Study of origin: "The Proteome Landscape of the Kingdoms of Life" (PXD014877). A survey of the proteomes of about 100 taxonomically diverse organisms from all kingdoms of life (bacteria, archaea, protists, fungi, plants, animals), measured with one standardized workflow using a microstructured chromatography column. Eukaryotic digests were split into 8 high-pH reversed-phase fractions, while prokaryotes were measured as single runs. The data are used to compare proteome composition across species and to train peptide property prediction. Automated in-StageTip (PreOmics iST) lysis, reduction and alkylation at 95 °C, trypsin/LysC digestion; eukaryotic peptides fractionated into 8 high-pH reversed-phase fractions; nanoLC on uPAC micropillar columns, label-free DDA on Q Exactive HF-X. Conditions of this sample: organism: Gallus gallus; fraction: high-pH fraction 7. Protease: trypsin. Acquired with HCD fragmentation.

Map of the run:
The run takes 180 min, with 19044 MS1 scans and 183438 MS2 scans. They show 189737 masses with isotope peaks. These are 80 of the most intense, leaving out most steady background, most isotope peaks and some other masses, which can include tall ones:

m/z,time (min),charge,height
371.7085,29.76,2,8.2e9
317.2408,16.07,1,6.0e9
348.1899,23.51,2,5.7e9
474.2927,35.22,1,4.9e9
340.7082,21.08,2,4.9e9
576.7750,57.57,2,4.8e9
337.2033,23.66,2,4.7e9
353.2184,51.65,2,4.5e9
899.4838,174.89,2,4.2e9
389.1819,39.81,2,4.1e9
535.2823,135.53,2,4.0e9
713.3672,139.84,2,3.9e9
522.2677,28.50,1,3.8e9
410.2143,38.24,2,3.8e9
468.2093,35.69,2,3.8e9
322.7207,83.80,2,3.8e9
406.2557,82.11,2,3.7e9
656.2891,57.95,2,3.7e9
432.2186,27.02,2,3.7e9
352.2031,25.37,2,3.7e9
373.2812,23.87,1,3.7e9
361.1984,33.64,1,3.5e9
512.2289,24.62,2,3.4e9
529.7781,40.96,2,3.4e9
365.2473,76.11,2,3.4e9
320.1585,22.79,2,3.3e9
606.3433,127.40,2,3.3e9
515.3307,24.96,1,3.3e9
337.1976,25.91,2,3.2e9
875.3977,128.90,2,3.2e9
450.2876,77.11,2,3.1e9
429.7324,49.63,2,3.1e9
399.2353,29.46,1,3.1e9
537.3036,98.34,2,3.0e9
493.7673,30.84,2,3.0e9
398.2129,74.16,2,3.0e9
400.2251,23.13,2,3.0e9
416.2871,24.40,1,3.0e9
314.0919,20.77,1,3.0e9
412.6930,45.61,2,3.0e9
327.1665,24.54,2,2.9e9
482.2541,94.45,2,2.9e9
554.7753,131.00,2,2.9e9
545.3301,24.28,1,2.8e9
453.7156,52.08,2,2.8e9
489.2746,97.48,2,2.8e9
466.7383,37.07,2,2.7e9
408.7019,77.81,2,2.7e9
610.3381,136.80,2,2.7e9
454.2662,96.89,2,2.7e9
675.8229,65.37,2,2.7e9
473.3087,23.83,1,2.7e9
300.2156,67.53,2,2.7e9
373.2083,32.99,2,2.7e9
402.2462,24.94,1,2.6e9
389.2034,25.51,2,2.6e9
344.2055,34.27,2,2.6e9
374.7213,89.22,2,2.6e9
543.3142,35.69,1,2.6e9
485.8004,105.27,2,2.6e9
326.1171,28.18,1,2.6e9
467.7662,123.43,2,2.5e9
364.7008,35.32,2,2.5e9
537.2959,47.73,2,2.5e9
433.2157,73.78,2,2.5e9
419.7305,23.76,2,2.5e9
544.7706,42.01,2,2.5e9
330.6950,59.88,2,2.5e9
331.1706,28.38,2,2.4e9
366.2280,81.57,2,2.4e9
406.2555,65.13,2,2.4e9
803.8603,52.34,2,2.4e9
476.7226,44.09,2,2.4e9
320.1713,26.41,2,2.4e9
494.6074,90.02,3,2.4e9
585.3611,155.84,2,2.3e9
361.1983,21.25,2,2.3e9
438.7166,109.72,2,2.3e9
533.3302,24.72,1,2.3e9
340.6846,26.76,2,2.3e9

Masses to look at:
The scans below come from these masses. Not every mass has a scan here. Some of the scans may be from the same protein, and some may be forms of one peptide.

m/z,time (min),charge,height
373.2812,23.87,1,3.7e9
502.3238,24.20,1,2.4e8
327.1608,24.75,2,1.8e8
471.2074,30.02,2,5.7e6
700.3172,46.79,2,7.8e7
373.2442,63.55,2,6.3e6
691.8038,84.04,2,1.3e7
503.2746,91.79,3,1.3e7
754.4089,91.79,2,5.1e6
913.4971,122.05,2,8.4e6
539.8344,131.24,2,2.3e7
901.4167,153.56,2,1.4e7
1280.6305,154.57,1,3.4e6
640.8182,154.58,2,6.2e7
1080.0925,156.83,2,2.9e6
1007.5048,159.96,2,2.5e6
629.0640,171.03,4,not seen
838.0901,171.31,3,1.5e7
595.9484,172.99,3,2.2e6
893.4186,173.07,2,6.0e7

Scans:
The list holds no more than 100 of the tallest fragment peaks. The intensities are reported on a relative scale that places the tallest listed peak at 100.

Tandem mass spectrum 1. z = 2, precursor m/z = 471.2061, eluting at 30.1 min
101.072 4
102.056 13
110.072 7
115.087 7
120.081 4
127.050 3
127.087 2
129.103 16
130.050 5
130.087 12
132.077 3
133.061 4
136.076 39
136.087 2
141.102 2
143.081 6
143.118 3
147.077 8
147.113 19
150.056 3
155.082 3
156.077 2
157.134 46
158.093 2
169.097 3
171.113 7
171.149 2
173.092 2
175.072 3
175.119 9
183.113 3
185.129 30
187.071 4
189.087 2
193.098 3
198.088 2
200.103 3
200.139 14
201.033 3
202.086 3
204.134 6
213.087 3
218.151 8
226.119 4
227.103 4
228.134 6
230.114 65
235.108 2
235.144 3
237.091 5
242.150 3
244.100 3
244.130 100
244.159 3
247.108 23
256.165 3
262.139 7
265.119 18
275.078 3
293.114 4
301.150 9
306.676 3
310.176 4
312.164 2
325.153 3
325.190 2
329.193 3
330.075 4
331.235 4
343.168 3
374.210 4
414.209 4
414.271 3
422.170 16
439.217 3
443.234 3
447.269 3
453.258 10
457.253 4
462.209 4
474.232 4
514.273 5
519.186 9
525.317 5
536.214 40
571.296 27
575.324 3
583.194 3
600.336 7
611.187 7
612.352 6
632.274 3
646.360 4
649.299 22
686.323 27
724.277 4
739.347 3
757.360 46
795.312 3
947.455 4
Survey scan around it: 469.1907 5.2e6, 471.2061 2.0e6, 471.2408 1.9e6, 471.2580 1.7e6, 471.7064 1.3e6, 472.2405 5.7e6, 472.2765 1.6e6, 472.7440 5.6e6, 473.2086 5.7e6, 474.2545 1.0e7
Sequences that fit:
#1 EYINC(cam)DK (prob. 0.98)
From: Brahma-associated protein of 60 kDa (Bap60, Q9VYG2, Drosophila melanogaster)
What each peak is: 147.113 = y1, 262.139 = y2, 422.170 = y3, 536.214 = y4, 649.299 = y5, 325.153 = y5²⁺, 293.114 = b2, 129.103 = y1-H2O, 130.087 = y1-NH3, 244.130 = y2-H2O, 519.186 = y4-NH3, 632.274 = y5-NH3, 102.056 = a1, 265.119 = a2, 136.076 = Y immonium

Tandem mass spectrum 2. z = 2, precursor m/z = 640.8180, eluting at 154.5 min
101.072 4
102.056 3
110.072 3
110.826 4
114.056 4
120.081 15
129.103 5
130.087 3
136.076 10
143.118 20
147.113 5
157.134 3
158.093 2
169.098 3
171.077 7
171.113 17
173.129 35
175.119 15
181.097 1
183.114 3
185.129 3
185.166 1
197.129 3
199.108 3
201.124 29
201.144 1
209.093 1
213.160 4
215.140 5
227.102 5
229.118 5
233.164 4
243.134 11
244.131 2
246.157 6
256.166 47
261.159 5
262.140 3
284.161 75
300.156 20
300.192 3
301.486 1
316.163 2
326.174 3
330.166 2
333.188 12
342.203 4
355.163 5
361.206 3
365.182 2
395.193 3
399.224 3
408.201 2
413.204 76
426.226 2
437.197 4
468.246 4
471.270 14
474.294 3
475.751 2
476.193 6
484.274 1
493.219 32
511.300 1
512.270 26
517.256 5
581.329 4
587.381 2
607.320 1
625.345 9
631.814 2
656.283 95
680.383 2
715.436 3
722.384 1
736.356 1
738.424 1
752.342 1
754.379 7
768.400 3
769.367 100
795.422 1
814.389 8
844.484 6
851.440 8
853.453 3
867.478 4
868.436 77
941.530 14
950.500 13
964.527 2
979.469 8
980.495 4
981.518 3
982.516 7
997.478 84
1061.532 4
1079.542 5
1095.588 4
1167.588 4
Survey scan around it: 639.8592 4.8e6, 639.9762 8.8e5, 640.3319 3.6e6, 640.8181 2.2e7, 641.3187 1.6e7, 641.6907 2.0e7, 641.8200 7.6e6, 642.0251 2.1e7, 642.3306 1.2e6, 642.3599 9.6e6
Sequences that fit:
#1 (ac)-AGLEVLYC(cam)SAR (prob. 0.99)
From: Proteasome inhibitor PI31 subunit (PSMF1, Q5ZJL3)
What each peak is: 175.119 = y1, 246.157 = y2, 333.188 = y3, 493.219 = y4, 656.283 = y5, 769.367 = y6, 868.436 = y7, 997.478 = y8, 1167.588 = y10, 114.056 = b1, 171.077 = b2, 284.161 = b3, 413.204 = b4, 512.270 = b5, 158.093 = y1-NH3, 316.163 = y3-NH3, 476.193 = y4-NH3, 752.342 = y6-NH3, 979.469 = y8-H2O, 395.193 = b4-H2O, 256.166 = a3, 484.274 = a5, 631.814 = precursor-H2O²⁺, 143.118 = internal-GL-CO, 171.113 = internal-GL, 185.166 = internal-VL-CO, 201.124 = internal-EV-CO, 213.160 = internal-VL, 215.140 = internal-LE-CO, 229.118 = internal-EV, 243.134 = internal-LE, 300.156 = internal-GLE, 342.203 = internal-LEV, 399.224 = internal-GLEV, 102.056 = E immonium, 136.076 = Y immonium
Apparently also in the isolation window: FLLHQETLPEQLLVDK/3 at m/z 641.69, with 147.113 = y1, 261.159 = b2, 262.140 = y2, 361.206 = y3, 474.294 = y4, 511.300 = b4, 587.381 = y5, 715.436 = y6, 768.400 = b6, 844.484 = y7, 941.530 = y8

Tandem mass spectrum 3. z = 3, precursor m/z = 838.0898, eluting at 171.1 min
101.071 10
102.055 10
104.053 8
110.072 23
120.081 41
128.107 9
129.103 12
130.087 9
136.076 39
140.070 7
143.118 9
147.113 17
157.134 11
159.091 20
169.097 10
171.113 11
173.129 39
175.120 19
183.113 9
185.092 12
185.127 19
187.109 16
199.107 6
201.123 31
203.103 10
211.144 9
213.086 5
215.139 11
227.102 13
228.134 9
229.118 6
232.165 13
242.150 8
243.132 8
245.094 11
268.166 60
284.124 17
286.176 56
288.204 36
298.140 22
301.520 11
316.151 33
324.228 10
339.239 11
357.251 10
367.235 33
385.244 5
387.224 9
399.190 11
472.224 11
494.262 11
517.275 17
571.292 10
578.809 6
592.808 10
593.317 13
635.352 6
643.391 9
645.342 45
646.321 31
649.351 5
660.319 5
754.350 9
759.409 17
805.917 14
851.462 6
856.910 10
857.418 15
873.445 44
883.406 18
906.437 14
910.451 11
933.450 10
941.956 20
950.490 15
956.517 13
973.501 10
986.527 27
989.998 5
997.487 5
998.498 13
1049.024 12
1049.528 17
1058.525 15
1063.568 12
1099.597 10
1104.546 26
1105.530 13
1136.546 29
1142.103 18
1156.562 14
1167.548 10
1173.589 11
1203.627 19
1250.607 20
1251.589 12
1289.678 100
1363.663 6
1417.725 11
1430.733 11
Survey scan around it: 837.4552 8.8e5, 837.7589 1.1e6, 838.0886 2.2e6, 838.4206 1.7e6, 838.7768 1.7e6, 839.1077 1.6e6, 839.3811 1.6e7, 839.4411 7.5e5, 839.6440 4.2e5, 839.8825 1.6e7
Sequences that fit:
#1 VTDVTLAVADYINPEHLNDFHK at M+1 (prob. 0.99)
From: Proteasome inhibitor PI31 subunit (PSMF1, Q5ZJL3)
What each peak is: 147.113 = y1, 660.319 = y5, 910.451 = y7, 1136.546 = y9, 1250.607 = y10, 1363.663 = y11, 856.910 = y14²⁺, 906.437 = y15²⁺, 941.956 = y16²⁺, 998.498 = y17²⁺, 1049.024 = y18²⁺, 201.123 = b2, 316.151 = b3, 129.103 = y1-H2O, 130.087 = y1-NH3, 933.450 = y16-NH3²⁺, 989.998 = y17-NH3²⁺, 183.113 = b2-H2O, 298.140 = b3-H2O, 1105.530 = b20-H2O²⁺, 173.129 = a2, 242.150 = internal-AVA, 268.166 = internal-TLA-H2O, 286.176 = internal-TLA, 385.244 = internal-VTLA, 102.055 = E immonium, 110.072 = H immonium, 120.081 = F immonium, 136.076 = Y immonium, 857.418 = y14²⁺ iso1, 1049.528 = y18²⁺ iso1

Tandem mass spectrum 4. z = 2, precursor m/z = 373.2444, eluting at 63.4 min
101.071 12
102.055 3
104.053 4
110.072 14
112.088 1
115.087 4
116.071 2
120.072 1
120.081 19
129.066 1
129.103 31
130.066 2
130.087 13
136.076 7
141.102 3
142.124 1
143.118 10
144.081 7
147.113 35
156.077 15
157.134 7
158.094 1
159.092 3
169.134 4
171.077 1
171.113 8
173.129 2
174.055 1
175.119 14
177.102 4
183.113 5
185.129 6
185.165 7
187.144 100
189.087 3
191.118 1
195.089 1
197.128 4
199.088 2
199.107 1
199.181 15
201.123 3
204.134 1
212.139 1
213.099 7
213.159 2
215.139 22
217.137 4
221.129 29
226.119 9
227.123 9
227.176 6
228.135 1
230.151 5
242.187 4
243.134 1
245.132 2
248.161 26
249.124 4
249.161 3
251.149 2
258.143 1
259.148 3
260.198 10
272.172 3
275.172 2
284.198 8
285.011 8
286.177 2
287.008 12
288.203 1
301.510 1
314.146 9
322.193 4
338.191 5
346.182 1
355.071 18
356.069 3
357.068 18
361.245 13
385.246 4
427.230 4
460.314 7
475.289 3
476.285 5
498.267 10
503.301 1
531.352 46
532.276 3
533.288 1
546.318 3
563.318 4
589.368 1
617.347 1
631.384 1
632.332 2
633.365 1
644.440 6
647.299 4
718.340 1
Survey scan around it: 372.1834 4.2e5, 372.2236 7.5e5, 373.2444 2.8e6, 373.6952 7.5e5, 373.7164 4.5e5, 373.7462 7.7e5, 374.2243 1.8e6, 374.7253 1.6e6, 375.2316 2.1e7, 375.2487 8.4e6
Sequences that fit:
#1 TLAVITK (prob. 0.90)
From: Dynamin-1-like protein (DNM1L, O00429, Homo sapiens) (or a close relative)
What each peak is: 147.113 = y1, 248.161 = y2, 361.245 = y3, 460.314 = y4, 531.352 = y5, 644.440 = y6, 215.139 = b2, 286.177 = b3, 385.246 = b4, 129.103 = y1-H2O, 130.087 = y1-NH3, 230.151 = y2-H2O, 197.128 = b2-H2O, 187.144 = a2, 284.198 = internal-LAV

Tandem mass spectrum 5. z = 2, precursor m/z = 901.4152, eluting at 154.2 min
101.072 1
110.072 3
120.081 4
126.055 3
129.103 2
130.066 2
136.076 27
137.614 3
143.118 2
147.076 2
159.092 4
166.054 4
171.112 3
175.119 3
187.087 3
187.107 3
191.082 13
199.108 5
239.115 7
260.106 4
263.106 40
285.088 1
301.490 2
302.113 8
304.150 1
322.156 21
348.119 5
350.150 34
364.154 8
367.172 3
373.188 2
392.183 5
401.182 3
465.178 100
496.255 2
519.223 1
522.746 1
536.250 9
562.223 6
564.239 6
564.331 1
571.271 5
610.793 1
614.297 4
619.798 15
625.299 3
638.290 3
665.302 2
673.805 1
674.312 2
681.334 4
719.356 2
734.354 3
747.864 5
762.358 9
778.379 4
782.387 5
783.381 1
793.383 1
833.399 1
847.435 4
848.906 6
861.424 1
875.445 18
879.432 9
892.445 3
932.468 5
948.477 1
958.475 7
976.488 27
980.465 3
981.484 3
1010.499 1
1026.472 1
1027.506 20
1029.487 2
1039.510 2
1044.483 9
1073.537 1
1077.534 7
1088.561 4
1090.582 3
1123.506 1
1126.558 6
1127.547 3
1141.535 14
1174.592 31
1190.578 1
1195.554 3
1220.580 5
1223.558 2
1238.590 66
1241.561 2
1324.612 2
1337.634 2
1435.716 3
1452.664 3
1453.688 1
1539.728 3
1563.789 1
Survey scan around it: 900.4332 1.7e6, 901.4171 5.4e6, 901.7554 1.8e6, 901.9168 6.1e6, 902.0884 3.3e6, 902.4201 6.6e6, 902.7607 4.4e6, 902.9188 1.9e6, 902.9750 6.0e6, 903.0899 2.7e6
Sequences that fit:
#1 YWDVPPPGFEHITPM(ox) (prob. 0.99)
From: Splicing factor U2AF 65 kDa subunit (U2AF2, P26368, Homo sapiens) (or a close relative)
What each peak is: 166.054 = y1, 263.106 = y2, 364.154 = y3, 614.297 = y5, 1044.483 = y9, 522.746 = y9²⁺, 1141.535 = y10, 571.271 = y10²⁺, 1238.590 = y11, 619.798 = y11²⁺, 350.150 = b2, 465.178 = b3, 1539.728 = b13, 199.108 = y2-CH4SO, 1026.472 = y9-H2O, 1077.534 = y10-CH4SO, 1174.592 = y11-CH4SO, 1220.580 = y11-H2O, 610.793 = y11-H2O²⁺, 322.156 = a2, 302.113 = internal-WD, 401.182 = internal-WDV, 496.255 = internal-PPPGF, 625.299 = internal-PPPGFE, 665.302 = internal-PPGFEH, 681.334 = internal-PGFEHI, 110.072 = H immonium, 120.081 = F immonium, 136.076 = Y immonium, 159.092 = W immonium

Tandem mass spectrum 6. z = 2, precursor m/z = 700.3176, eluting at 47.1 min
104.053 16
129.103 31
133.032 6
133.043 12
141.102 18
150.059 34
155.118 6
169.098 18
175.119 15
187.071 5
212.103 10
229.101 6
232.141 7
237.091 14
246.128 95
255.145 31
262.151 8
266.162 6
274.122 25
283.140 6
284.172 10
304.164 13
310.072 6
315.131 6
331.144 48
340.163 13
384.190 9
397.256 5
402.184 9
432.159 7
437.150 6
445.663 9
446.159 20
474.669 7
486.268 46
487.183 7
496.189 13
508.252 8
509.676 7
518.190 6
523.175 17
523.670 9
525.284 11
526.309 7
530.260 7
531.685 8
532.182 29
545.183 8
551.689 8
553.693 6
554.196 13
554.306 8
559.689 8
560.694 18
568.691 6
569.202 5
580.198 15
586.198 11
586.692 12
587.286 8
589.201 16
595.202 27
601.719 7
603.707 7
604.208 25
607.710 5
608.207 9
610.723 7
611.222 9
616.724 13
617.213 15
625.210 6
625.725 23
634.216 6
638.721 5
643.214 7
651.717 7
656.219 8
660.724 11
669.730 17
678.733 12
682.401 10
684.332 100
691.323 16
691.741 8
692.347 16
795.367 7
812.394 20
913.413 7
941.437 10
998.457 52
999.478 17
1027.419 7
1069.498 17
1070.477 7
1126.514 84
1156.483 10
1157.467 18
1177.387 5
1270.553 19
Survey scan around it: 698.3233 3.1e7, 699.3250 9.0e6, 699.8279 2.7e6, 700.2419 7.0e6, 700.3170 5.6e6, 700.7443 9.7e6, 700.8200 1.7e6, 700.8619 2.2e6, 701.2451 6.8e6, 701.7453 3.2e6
Sequences that fit:
#1 C(cam)LGAGEQPGPEER (prob. 0.99)
From: Proteasome inhibitor PI31 subunit (PSMF1, Q5ZJL3)
What each peak is: 175.119 = y1, 304.164 = y2, 530.260 = y4, 587.286 = y5, 684.332 = y6, 812.394 = y7, 941.437 = y8, 998.457 = y9, 1069.498 = y10, 1126.514 = y11, 274.122 = b2, 331.144 = b3, 402.184 = b4, 795.367 = y7-NH3, 133.043 = a1, 246.128 = a2, 691.323 = precursor-H2O²⁺, 283.140 = internal-QPG, 315.131 = internal-GEQ

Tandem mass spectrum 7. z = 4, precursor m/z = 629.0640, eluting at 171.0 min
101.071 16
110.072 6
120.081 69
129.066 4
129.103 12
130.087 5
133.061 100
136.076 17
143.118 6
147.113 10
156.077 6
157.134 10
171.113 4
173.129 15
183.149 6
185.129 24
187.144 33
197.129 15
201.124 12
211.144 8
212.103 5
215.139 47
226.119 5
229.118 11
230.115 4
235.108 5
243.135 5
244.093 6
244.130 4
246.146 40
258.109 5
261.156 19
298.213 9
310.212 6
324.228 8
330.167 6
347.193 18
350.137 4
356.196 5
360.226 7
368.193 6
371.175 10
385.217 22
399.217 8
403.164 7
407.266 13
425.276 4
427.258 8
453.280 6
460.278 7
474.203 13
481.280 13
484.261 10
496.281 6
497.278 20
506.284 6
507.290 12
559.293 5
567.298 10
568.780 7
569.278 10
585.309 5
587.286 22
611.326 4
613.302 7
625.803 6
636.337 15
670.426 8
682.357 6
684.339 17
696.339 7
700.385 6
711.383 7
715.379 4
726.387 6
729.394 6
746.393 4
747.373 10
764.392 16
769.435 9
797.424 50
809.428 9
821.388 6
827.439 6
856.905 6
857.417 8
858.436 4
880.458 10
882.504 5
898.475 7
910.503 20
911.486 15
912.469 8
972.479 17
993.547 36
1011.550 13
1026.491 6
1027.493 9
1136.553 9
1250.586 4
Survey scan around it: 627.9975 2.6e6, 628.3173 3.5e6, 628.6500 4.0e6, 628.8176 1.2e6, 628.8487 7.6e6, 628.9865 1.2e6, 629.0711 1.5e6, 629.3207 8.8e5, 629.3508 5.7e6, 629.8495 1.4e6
Sequences that fit:
#1 VTDVTLAVADYINPEHLNDFHK at M+2 (prob. 0.55)
#2 anything else (prob. 0.45)
From: Proteasome inhibitor PI31 subunit (PSMF1, Q5ZJL3), if the peptide is right
What each peak is: 147.113 = y1, 1136.553 = y9, 568.780 = y9²⁺, 1250.586 = y10, 625.803 = y10²⁺, 821.388 = y13²⁺, 856.905 = y14²⁺, 201.124 = b2, 700.385 = b7, 129.103 = y1-H2O, 130.087 = y1-NH3, 173.129 = a2, 110.072 = H immonium, 120.081 = F immonium, 136.076 = Y immonium, 569.278 = y9²⁺ iso1

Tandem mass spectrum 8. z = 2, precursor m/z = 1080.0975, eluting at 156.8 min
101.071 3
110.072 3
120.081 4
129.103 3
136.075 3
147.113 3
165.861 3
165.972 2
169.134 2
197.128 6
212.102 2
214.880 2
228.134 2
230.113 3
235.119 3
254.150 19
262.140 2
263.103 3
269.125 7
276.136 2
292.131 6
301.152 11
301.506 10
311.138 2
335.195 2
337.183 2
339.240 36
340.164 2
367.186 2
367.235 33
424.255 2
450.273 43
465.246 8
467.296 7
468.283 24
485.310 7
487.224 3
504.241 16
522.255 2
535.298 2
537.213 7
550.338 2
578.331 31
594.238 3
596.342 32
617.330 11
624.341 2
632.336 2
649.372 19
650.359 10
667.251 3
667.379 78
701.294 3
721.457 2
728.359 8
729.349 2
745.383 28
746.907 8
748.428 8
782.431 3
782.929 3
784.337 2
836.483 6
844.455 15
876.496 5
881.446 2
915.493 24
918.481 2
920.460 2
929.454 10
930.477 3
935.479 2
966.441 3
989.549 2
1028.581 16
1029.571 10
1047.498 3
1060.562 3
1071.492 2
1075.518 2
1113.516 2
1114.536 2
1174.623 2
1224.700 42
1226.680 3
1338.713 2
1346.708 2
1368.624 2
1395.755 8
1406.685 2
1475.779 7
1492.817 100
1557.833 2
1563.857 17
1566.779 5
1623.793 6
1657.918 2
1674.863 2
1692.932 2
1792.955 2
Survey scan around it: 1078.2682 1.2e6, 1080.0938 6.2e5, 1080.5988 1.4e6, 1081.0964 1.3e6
Sequences that fit:
#1 (+26)-LGGLTQAPGNPVLAVQINQDK (prob. 0.85)
#2 anything else (prob. 0.15)
From: Splicing factor U2AF 65 kDa subunit (U2AF2, P26368, Homo sapiens)
What each peak is: 147.113 = y1, 262.140 = y2, 504.241 = y4, 617.330 = y5, 745.383 = y6, 844.455 = y7, 915.493 = y8, 1028.581 = y9, 1224.700 = y11, 1395.755 = y13, 1492.817 = y14, 746.907 = y14²⁺, 1563.857 = y15, 782.431 = y15²⁺, 1792.955 = y17, 197.128 = b2, 254.150 = b3, 367.235 = b4, 468.283 = b5, 596.342 = b6, 667.379 = b7, 129.103 = y1-H2O, 728.359 = y6-NH3, 1475.779 = y14-NH3, 1674.863 = y16-NH3, 450.273 = b5-H2O, 578.331 = b6-H2O, 649.372 = b7-H2O, 650.359 = b7-NH3, 918.481 = b10-NH3, 1226.680 = b13-H2O, 169.134 = a2, 339.240 = a4, 212.102 = internal-NP, 228.134 = internal-VQ, 230.113 = internal-TQ, 269.125 = internal-PGN, 301.152 = internal-TQA, 340.164 = internal-APGN, 424.255 = internal-NPVL, 465.246 = internal-PGNPV, 101.071 = Q immonium, 782.929 = y15²⁺ iso1

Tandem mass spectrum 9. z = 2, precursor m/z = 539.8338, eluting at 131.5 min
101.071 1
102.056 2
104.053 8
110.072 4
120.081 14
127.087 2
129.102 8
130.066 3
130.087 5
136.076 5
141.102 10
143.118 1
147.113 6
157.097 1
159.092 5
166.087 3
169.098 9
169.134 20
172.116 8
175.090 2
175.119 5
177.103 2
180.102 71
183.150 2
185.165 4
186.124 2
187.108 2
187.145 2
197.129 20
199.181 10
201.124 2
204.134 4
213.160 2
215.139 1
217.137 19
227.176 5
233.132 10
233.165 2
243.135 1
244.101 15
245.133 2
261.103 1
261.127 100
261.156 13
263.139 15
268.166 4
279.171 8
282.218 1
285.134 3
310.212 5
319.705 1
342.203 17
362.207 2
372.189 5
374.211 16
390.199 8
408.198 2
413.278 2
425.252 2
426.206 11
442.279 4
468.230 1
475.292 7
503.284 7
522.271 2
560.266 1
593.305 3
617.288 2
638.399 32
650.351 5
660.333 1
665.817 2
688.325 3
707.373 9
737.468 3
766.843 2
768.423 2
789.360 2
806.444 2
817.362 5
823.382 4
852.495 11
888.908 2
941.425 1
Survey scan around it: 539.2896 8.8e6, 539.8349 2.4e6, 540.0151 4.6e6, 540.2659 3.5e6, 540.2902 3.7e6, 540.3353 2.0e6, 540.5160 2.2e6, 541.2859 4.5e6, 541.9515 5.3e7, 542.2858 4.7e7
Sequences that fit:
#1 LLDVPVPVAR (prob. 0.65)
#2 anything else (prob. 0.35)
From: Dynamin-1-like protein (DNM1L, O00429, Homo sapiens), if the peptide is right
What each peak is: 175.119 = y1, 442.279 = y4, 638.399 = y6, 319.705 = y6²⁺, 737.468 = y7, 852.495 = y8, 227.176 = b2, 342.203 = b3, 425.252 = y4-NH3, 199.181 = a2

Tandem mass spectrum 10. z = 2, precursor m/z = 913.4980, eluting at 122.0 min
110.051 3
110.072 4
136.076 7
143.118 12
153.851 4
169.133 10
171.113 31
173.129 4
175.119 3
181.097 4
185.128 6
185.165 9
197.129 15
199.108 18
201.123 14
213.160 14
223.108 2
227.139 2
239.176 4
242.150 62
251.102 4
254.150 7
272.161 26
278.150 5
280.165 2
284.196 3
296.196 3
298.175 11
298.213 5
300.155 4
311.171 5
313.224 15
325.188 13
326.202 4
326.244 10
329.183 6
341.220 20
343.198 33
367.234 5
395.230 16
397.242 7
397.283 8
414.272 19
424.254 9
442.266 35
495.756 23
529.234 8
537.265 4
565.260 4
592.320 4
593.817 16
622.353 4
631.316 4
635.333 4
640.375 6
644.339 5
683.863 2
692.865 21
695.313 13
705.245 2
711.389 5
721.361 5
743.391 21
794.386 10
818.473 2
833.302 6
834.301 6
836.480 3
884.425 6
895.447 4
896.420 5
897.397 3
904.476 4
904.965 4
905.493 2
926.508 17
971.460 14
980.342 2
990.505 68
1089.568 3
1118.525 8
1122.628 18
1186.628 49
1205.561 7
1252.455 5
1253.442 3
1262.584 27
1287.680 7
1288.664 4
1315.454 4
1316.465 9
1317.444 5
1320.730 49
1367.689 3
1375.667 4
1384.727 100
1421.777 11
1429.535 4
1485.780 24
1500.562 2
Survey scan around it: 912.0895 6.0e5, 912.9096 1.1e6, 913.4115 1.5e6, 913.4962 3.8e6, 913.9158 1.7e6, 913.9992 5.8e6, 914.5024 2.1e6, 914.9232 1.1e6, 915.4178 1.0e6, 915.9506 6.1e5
Sequences that fit:
#1 GLAVTPTPVPVVGSQM(ox)TR (prob. 0.99)
From: Splicing factor U2AF 65 kDa subunit (U2AF2, P26368, Homo sapiens)
What each peak is: 175.119 = y1, 695.313 = y6, 794.386 = y7, 990.505 = y9, 495.756 = y9²⁺, 1089.568 = y10, 1186.628 = y11, 593.817 = y11²⁺, 1287.680 = y12, 644.339 = y12²⁺, 1384.727 = y13, 692.865 = y13²⁺, 1485.780 = y14, 743.391 = y14²⁺, 171.113 = b2, 242.150 = b3, 341.220 = b4, 442.266 = b5, 836.480 = b9, 631.316 = y6-CH4SO, 926.508 = y9-CH4SO, 1122.628 = y11-CH4SO, 635.333 = y12-H2O²⁺, 1320.730 = y13-CH4SO, 1367.689 = y13-NH3, 683.863 = y13-H2O²⁺, 1421.777 = y14-CH4SO, 711.389 = y14-CH4SO²⁺, 424.254 = b5-H2O, 622.353 = b7-H2O, 818.473 = b9-H2O, 143.118 = a2, 313.224 = a4, 414.272 = a5, 169.133 = internal-PV-CO, 173.129 = internal-VT-CO, 181.097 = internal-TP-H2O, 185.128 = internal-LA, 197.129 = internal-PV, 199.108 = internal-TP, 201.123 = internal-VT, 254.150 = internal-AVT-H2O, 272.161 = internal-AVT, 280.165 = internal-VTP-H2O, 284.196 = internal-LAV, 296.196 = internal-VPV, 298.175 = internal-VTP, 300.155 = internal-TPT, 343.198 = internal-VVGS, 395.230 = internal-PTPV

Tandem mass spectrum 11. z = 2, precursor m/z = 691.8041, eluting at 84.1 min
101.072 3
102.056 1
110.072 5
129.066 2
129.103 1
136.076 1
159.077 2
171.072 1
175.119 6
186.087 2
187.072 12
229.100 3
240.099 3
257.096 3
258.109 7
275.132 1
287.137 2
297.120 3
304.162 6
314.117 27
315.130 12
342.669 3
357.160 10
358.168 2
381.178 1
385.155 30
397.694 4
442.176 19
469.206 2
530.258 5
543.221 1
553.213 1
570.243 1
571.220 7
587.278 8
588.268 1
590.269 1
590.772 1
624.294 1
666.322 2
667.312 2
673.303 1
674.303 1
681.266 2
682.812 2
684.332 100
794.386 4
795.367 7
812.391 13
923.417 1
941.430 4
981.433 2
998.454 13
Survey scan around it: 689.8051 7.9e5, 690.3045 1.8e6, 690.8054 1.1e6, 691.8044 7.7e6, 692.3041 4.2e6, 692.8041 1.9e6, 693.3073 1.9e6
Against scan 6, the neutral mass is about 17.03 Da lighter. The peaks in common include that scan's y1, y2, y4, y5, y6, y7, y8 and y9. Shifted by that mass: scan 6's b2 to 257.096, b3 to 314.117, b4 to 385.155.
Sequences that fit:
#1 C(pyrocam)LGAGEQPGPEER (prob. 0.75)
#2 anything else (prob. 0.25)
From: Proteasome inhibitor PI31 subunit (PSMF1, Q5ZJL3), if the peptide is right
What each peak is: 175.119 = y1, 304.162 = y2, 530.258 = y4, 587.278 = y5, 684.332 = y6, 342.669 = y6²⁺, 812.391 = y7, 941.430 = y8, 998.454 = y9, 257.096 = b2, 314.117 = b3, 385.155 = b4, 442.176 = b5, 571.220 = b6, 287.137 = y2-NH3, 666.322 = y6-H2O, 667.312 = y6-NH3, 794.386 = y7-H2O, 795.367 = y7-NH3, 397.694 = y7-H2O²⁺, 923.417 = y8-H2O, 981.433 = y9-NH3, 553.213 = b6-H2O, 681.266 = b7-H2O, 229.100 = a2, 357.160 = a4, 543.221 = a6, 129.066 = internal-GA, 159.077 = internal-GE-CO, 186.087 = internal-GAG, 187.072 = internal-GE, 240.099 = internal-EQ-H2O, 258.109 = internal-EQ, 297.120 = internal-GEQ-H2O, 315.130 = internal-GEQ, 381.178 = internal-PGPE, 101.072 = Q immonium, 102.056 = E immonium

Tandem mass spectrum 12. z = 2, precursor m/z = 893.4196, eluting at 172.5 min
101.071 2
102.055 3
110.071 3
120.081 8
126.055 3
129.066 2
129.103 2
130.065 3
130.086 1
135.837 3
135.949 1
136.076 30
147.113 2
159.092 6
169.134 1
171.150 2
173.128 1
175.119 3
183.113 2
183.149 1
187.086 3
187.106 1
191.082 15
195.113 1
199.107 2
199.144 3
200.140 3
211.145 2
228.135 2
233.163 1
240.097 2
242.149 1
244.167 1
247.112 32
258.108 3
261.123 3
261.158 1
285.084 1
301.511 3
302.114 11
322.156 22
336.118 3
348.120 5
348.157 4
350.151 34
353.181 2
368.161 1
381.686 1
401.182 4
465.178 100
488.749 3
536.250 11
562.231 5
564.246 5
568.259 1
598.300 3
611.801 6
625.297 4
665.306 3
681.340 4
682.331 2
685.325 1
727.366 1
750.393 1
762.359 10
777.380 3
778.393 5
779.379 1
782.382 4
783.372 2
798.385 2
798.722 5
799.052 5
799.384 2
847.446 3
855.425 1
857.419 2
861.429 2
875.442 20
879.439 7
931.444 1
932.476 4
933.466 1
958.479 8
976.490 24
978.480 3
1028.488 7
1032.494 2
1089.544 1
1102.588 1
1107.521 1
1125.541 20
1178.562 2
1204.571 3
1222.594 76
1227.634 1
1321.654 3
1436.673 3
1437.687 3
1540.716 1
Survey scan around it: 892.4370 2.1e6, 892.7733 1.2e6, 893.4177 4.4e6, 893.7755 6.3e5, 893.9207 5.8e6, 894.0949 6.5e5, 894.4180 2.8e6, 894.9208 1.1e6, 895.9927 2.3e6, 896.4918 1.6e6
Compared with scan 5, the neutral mass is about 15.99 Da lighter. The peaks in common include scan 5's b2 and b3. Moved by the same mass: that scan's y2 to 247.112, y3 to 348.157, y5 to 598.300, y9 to 1028.488, y10 to 1125.541.
Sequences that fit:
#1 YWDVPPPGFEHITPM (prob. 0.99)
From: Splicing factor U2AF 65 kDa subunit (U2AF2, P26368, Homo sapiens) (or a close relative)
What each peak is: 247.112 = y2, 348.157 = y3, 598.300 = y5, 931.444 = y8, 1028.488 = y9, 1125.541 = y10, 1222.594 = y11, 611.801 = y11²⁺, 1321.654 = y12, 350.151 = b2, 465.178 = b3, 564.246 = b4, 1107.521 = y10-H2O, 322.156 = a2, 536.250 = a4, 195.113 = internal-PP, 199.107 = internal-TP, 302.114 = internal-WD, 401.182 = internal-WDV, 625.297 = internal-PPPGFE, 665.306 = internal-PPGFEH, 681.340 = internal-PGFEHI, 102.055 = E immonium, 110.071 = H immonium, 120.081 = F immonium, 136.076 = Y immonium, 159.092 = W immonium

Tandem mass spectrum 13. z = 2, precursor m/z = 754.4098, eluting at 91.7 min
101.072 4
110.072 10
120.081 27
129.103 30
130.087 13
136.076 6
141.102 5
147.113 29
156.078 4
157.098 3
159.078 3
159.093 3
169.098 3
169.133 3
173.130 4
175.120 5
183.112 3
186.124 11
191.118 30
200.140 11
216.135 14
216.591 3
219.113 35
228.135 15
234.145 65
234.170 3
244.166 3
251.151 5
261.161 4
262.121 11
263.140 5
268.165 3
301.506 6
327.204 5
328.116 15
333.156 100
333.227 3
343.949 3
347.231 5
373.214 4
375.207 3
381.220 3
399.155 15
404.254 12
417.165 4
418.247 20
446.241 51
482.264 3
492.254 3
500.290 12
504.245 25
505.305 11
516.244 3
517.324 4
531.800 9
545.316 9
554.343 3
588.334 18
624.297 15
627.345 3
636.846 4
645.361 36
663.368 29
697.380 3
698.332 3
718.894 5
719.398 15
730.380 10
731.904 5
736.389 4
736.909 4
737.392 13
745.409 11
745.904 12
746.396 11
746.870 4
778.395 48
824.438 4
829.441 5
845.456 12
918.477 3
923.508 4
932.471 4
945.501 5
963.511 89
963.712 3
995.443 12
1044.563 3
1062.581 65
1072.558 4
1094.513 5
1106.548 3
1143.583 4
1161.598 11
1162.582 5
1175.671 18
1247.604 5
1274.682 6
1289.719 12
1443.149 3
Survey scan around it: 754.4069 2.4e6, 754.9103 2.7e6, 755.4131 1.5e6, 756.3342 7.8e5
Sequences that fit:
#1 AFNLVK(cam)DSATGLSK (prob. 0.90)
From: Splicing factor U2AF 65 kDa subunit (U2AF2, P26368, Homo sapiens)
What each peak is: 147.113 = y1, 234.145 = y2, 347.231 = y3, 404.254 = y4, 505.305 = y5, 663.368 = y7, 778.395 = y8, 963.511 = y9, 482.264 = y9²⁺, 1062.581 = y10, 531.800 = y10²⁺, 1175.671 = y11, 588.334 = y11²⁺, 1289.719 = y12, 645.361 = y12²⁺, 718.894 = y13²⁺, 219.113 = b2, 333.156 = b3, 446.241 = b4, 545.316 = b5, 845.456 = b7, 932.471 = b8, 1161.598 = b11, 1274.682 = b12, 129.103 = y1-H2O, 130.087 = y1-NH3, 216.135 = y2-H2O, 945.501 = y9-H2O, 1044.563 = y10-H2O, 636.846 = y12-NH3²⁺, 1143.583 = b11-H2O, 191.118 = a2, 418.247 = a4, 745.409 = precursor-H2O²⁺, 745.904 = precursor-NH3²⁺, 159.078 = internal-SA, 200.140 = internal-NL-CO, 228.135 = internal-NL, 262.121 = internal-FN, 327.204 = internal-NLV, 375.207 = internal-FNL, 120.081 = F immonium

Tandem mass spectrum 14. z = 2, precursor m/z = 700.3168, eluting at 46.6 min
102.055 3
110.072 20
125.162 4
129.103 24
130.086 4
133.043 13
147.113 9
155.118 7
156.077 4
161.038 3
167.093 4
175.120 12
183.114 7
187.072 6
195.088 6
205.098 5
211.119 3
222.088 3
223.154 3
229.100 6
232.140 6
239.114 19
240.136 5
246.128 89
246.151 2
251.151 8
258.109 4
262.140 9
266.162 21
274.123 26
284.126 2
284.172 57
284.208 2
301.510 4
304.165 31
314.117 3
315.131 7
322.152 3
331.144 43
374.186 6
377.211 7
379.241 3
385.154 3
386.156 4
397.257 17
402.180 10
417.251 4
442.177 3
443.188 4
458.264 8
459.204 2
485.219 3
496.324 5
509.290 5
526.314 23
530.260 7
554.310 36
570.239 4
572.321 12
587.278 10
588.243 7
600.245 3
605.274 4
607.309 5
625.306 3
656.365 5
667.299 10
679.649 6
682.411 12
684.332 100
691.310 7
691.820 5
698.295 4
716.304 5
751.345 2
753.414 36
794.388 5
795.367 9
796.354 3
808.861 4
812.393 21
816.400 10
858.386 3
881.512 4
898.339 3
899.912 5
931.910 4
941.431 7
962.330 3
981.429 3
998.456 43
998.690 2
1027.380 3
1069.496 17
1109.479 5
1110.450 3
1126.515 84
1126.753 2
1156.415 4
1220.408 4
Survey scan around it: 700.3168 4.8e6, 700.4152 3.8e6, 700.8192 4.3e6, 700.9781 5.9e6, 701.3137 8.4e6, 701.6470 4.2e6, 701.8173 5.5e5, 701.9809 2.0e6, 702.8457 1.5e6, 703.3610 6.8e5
Same precursor as scan 6. Shared peaks include that scan's y4, y5, y6, y7, y8, y9, y10 and y11.
Sequences that fit:
#1 C(cam)LGAGEQPGPEER (prob. 0.99)
From: Proteasome inhibitor PI31 subunit (PSMF1, Q5ZJL3)
What each peak is: 175.120 = y1, 304.165 = y2, 530.260 = y4, 587.278 = y5, 684.332 = y6, 812.393 = y7, 941.431 = y8, 998.456 = y9, 1069.496 = y10, 1126.515 = y11, 274.123 = b2, 331.144 = b3, 402.180 = b4, 459.204 = b5, 588.243 = b6, 716.304 = b7, 667.299 = y6-NH3, 794.388 = y7-H2O, 795.367 = y7-NH3, 981.429 = y9-NH3, 1109.479 = y11-NH3, 570.239 = b6-H2O, 698.295 = b7-H2O, 133.043 = a1, 246.128 = a2, 374.186 = a4, 691.310 = precursor-H2O²⁺, 187.072 = internal-GE, 258.109 = internal-EQ, 284.126 = internal-GPE, 315.131 = internal-GEQ, 102.055 = E immonium
Apparently also in the isolation window: THM(ox)VDSC(cam)DEEKPPTPVDK/3 at m/z 700.98, with 147.113 = y1, 239.114 = b2, 262.140 = y2, 458.264 = y4, 485.219 = b4, 600.245 = b5, 656.365 = y6, 753.414 = y7, 881.512 = y8, 962.330 = b8

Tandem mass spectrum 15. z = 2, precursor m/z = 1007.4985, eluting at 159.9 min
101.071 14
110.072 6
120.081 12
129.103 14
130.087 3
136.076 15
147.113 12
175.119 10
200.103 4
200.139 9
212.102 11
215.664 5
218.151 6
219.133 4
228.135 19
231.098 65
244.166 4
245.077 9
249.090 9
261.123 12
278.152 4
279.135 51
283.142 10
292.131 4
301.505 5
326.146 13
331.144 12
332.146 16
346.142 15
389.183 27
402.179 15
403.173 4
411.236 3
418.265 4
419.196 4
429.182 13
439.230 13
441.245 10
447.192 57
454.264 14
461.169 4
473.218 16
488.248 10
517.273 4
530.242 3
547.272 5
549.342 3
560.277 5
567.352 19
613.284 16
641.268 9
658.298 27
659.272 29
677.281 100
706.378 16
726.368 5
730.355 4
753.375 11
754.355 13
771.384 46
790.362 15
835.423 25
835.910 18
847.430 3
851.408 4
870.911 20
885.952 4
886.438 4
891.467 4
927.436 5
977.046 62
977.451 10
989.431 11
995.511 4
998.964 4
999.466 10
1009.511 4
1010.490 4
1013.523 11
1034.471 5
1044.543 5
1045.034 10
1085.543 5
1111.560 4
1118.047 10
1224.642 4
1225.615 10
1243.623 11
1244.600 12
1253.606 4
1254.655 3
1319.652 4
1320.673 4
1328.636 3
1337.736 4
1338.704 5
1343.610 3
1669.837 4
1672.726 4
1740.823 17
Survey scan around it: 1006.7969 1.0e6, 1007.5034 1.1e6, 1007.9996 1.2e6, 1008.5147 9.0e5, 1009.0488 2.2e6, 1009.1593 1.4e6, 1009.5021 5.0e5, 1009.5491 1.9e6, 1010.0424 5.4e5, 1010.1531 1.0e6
Sequences that fit:
#1 AMQAAGQIPATALLPTM(ox)TPD (prob. 0.99)
From: Splicing factor U2AF 65 kDa subunit (U2AF2, P26368, Homo sapiens)
What each peak is: 231.098 = y2, 332.146 = y3, 677.281 = y6, 790.362 = y7, 1243.623 = y12, 331.144 = b3, 402.179 = b4, 473.218 = b5, 530.242 = b6, 658.298 = b7, 771.384 = b8, 1111.560 = b12, 1224.642 = b13, 1337.736 = b14, 461.169 = y4-H2O, 613.284 = y6-CH4SO, 659.272 = y6-H2O, 726.368 = y7-CH4SO, 1225.615 = y12-H2O, 1338.704 = y13-H2O, 641.268 = b7-NH3, 753.375 = b8-H2O, 754.355 = b8-NH3, 851.408 = b9-NH3, 200.103 = internal-AAG, 346.142 = internal-PTM(ox), 447.192 = internal-PTM(ox)T, 454.264 = internal-PATAL, 567.352 = internal-PATALL, 101.071 = Q immonium

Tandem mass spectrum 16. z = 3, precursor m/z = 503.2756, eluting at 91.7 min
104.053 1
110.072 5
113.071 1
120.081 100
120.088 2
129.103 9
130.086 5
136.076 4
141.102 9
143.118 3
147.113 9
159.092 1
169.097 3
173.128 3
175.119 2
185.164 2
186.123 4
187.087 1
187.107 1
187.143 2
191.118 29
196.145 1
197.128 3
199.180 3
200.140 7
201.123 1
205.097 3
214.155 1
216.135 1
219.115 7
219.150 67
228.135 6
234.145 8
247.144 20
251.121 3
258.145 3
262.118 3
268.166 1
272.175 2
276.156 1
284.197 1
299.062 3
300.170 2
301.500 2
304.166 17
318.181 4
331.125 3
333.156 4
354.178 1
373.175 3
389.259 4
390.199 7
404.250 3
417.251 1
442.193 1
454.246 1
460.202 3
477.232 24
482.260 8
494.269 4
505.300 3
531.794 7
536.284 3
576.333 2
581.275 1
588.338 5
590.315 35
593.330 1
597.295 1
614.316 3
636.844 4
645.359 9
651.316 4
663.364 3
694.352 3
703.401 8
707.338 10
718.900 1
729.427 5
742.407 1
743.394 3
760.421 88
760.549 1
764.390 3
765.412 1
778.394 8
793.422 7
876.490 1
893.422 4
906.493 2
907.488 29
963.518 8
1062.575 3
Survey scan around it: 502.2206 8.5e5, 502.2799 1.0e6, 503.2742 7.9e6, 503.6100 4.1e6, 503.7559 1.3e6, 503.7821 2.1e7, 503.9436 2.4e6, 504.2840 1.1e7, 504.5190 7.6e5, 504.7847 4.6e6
The same neutral mass as scan 13, in a different charge state and at about the same time. The peaks in common include that scan's y8, y9, y9²⁺, y10, y10²⁺, y11²⁺, y12²⁺ and y13²⁺.
Sequences that fit:
#1 AFNLVK(cam)DSATGLSK (prob. 0.90)
From: Splicing factor U2AF 65 kDa subunit (U2AF2, P26368, Homo sapiens)
What each peak is: 147.113 = y1, 234.145 = y2, 404.250 = y4, 505.300 = y5, 576.333 = y6, 663.364 = y7, 778.394 = y8, 963.518 = y9, 482.260 = y9²⁺, 1062.575 = y10, 531.794 = y10²⁺, 588.338 = y11²⁺, 645.359 = y12²⁺, 718.900 = y13²⁺, 219.115 = b2, 333.156 = b3, 129.103 = y1-H2O, 130.086 = y1-NH3, 216.135 = y2-H2O, 636.844 = y12-NH3²⁺, 191.118 = a2, 258.145 = internal-GLS, 120.081 = F immonium

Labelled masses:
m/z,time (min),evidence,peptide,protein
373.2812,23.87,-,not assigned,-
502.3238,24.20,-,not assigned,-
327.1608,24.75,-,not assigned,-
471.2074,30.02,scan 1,EYINC(cam)DK,Bap60
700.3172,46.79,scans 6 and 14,C(cam)LGAGEQPGPEER,PSMF1
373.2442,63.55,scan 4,TLAVITK,DNM1L (or a close relative)
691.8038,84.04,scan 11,C(pyrocam)LGAGEQPGPEER (uncertain),"PSMF1, if the peptide is right"
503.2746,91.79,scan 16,AFNLVK(cam)DSATGLSK,U2AF2
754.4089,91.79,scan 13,AFNLVK(cam)DSATGLSK,U2AF2
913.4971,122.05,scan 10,GLAVTPTPVPVVGSQM(ox)TR,U2AF2
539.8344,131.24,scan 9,LLDVPVPVAR (uncertain),"DNM1L, if the peptide is right"
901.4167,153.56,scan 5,YWDVPPPGFEHITPM(ox),U2AF2 (or a close relative)
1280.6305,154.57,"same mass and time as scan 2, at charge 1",(ac)-AGLEVLYC(cam)SAR,PSMF1
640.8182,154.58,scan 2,(ac)-AGLEVLYC(cam)SAR,PSMF1
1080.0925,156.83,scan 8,(+26)-LGGLTQAPGNPVLAVQINQDK,U2AF2
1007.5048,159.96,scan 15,AMQAAGQIPATALLPTM(ox)TPD,U2AF2
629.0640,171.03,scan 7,VTDVTLAVADYINPEHLNDFHK at M+2 (uncertain),"PSMF1, if the peptide is right"
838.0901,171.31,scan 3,VTDVTLAVADYINPEHLNDFHK at M+1,PSMF1
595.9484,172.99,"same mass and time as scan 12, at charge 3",YWDVPPPGFEHITPM,U2AF2 (or a close relative)
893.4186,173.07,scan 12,YWDVPPPGFEHITPM,U2AF2 (or a close relative)

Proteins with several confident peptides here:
- Scans 2, 3, 6 and 14: 3 peptides of Proteasome inhibitor PI31 subunit (PSMF1, Q5ZJL3). These scans cover residues 2-12, 37-49 and 101-122 of its 271 residues. Scans 7 and 11 may belong here too.
- Scans 5, 8, 10, 12, 13, 15 and 16: 5 peptides of Splicing factor U2AF 65 kDa subunit (U2AF2, P26368, Homo sapiens). These scans cover residues 91-105, 109-146, 175-195 and 287-300 of its 475 residues. 1 of the peptides could also come from a close relative.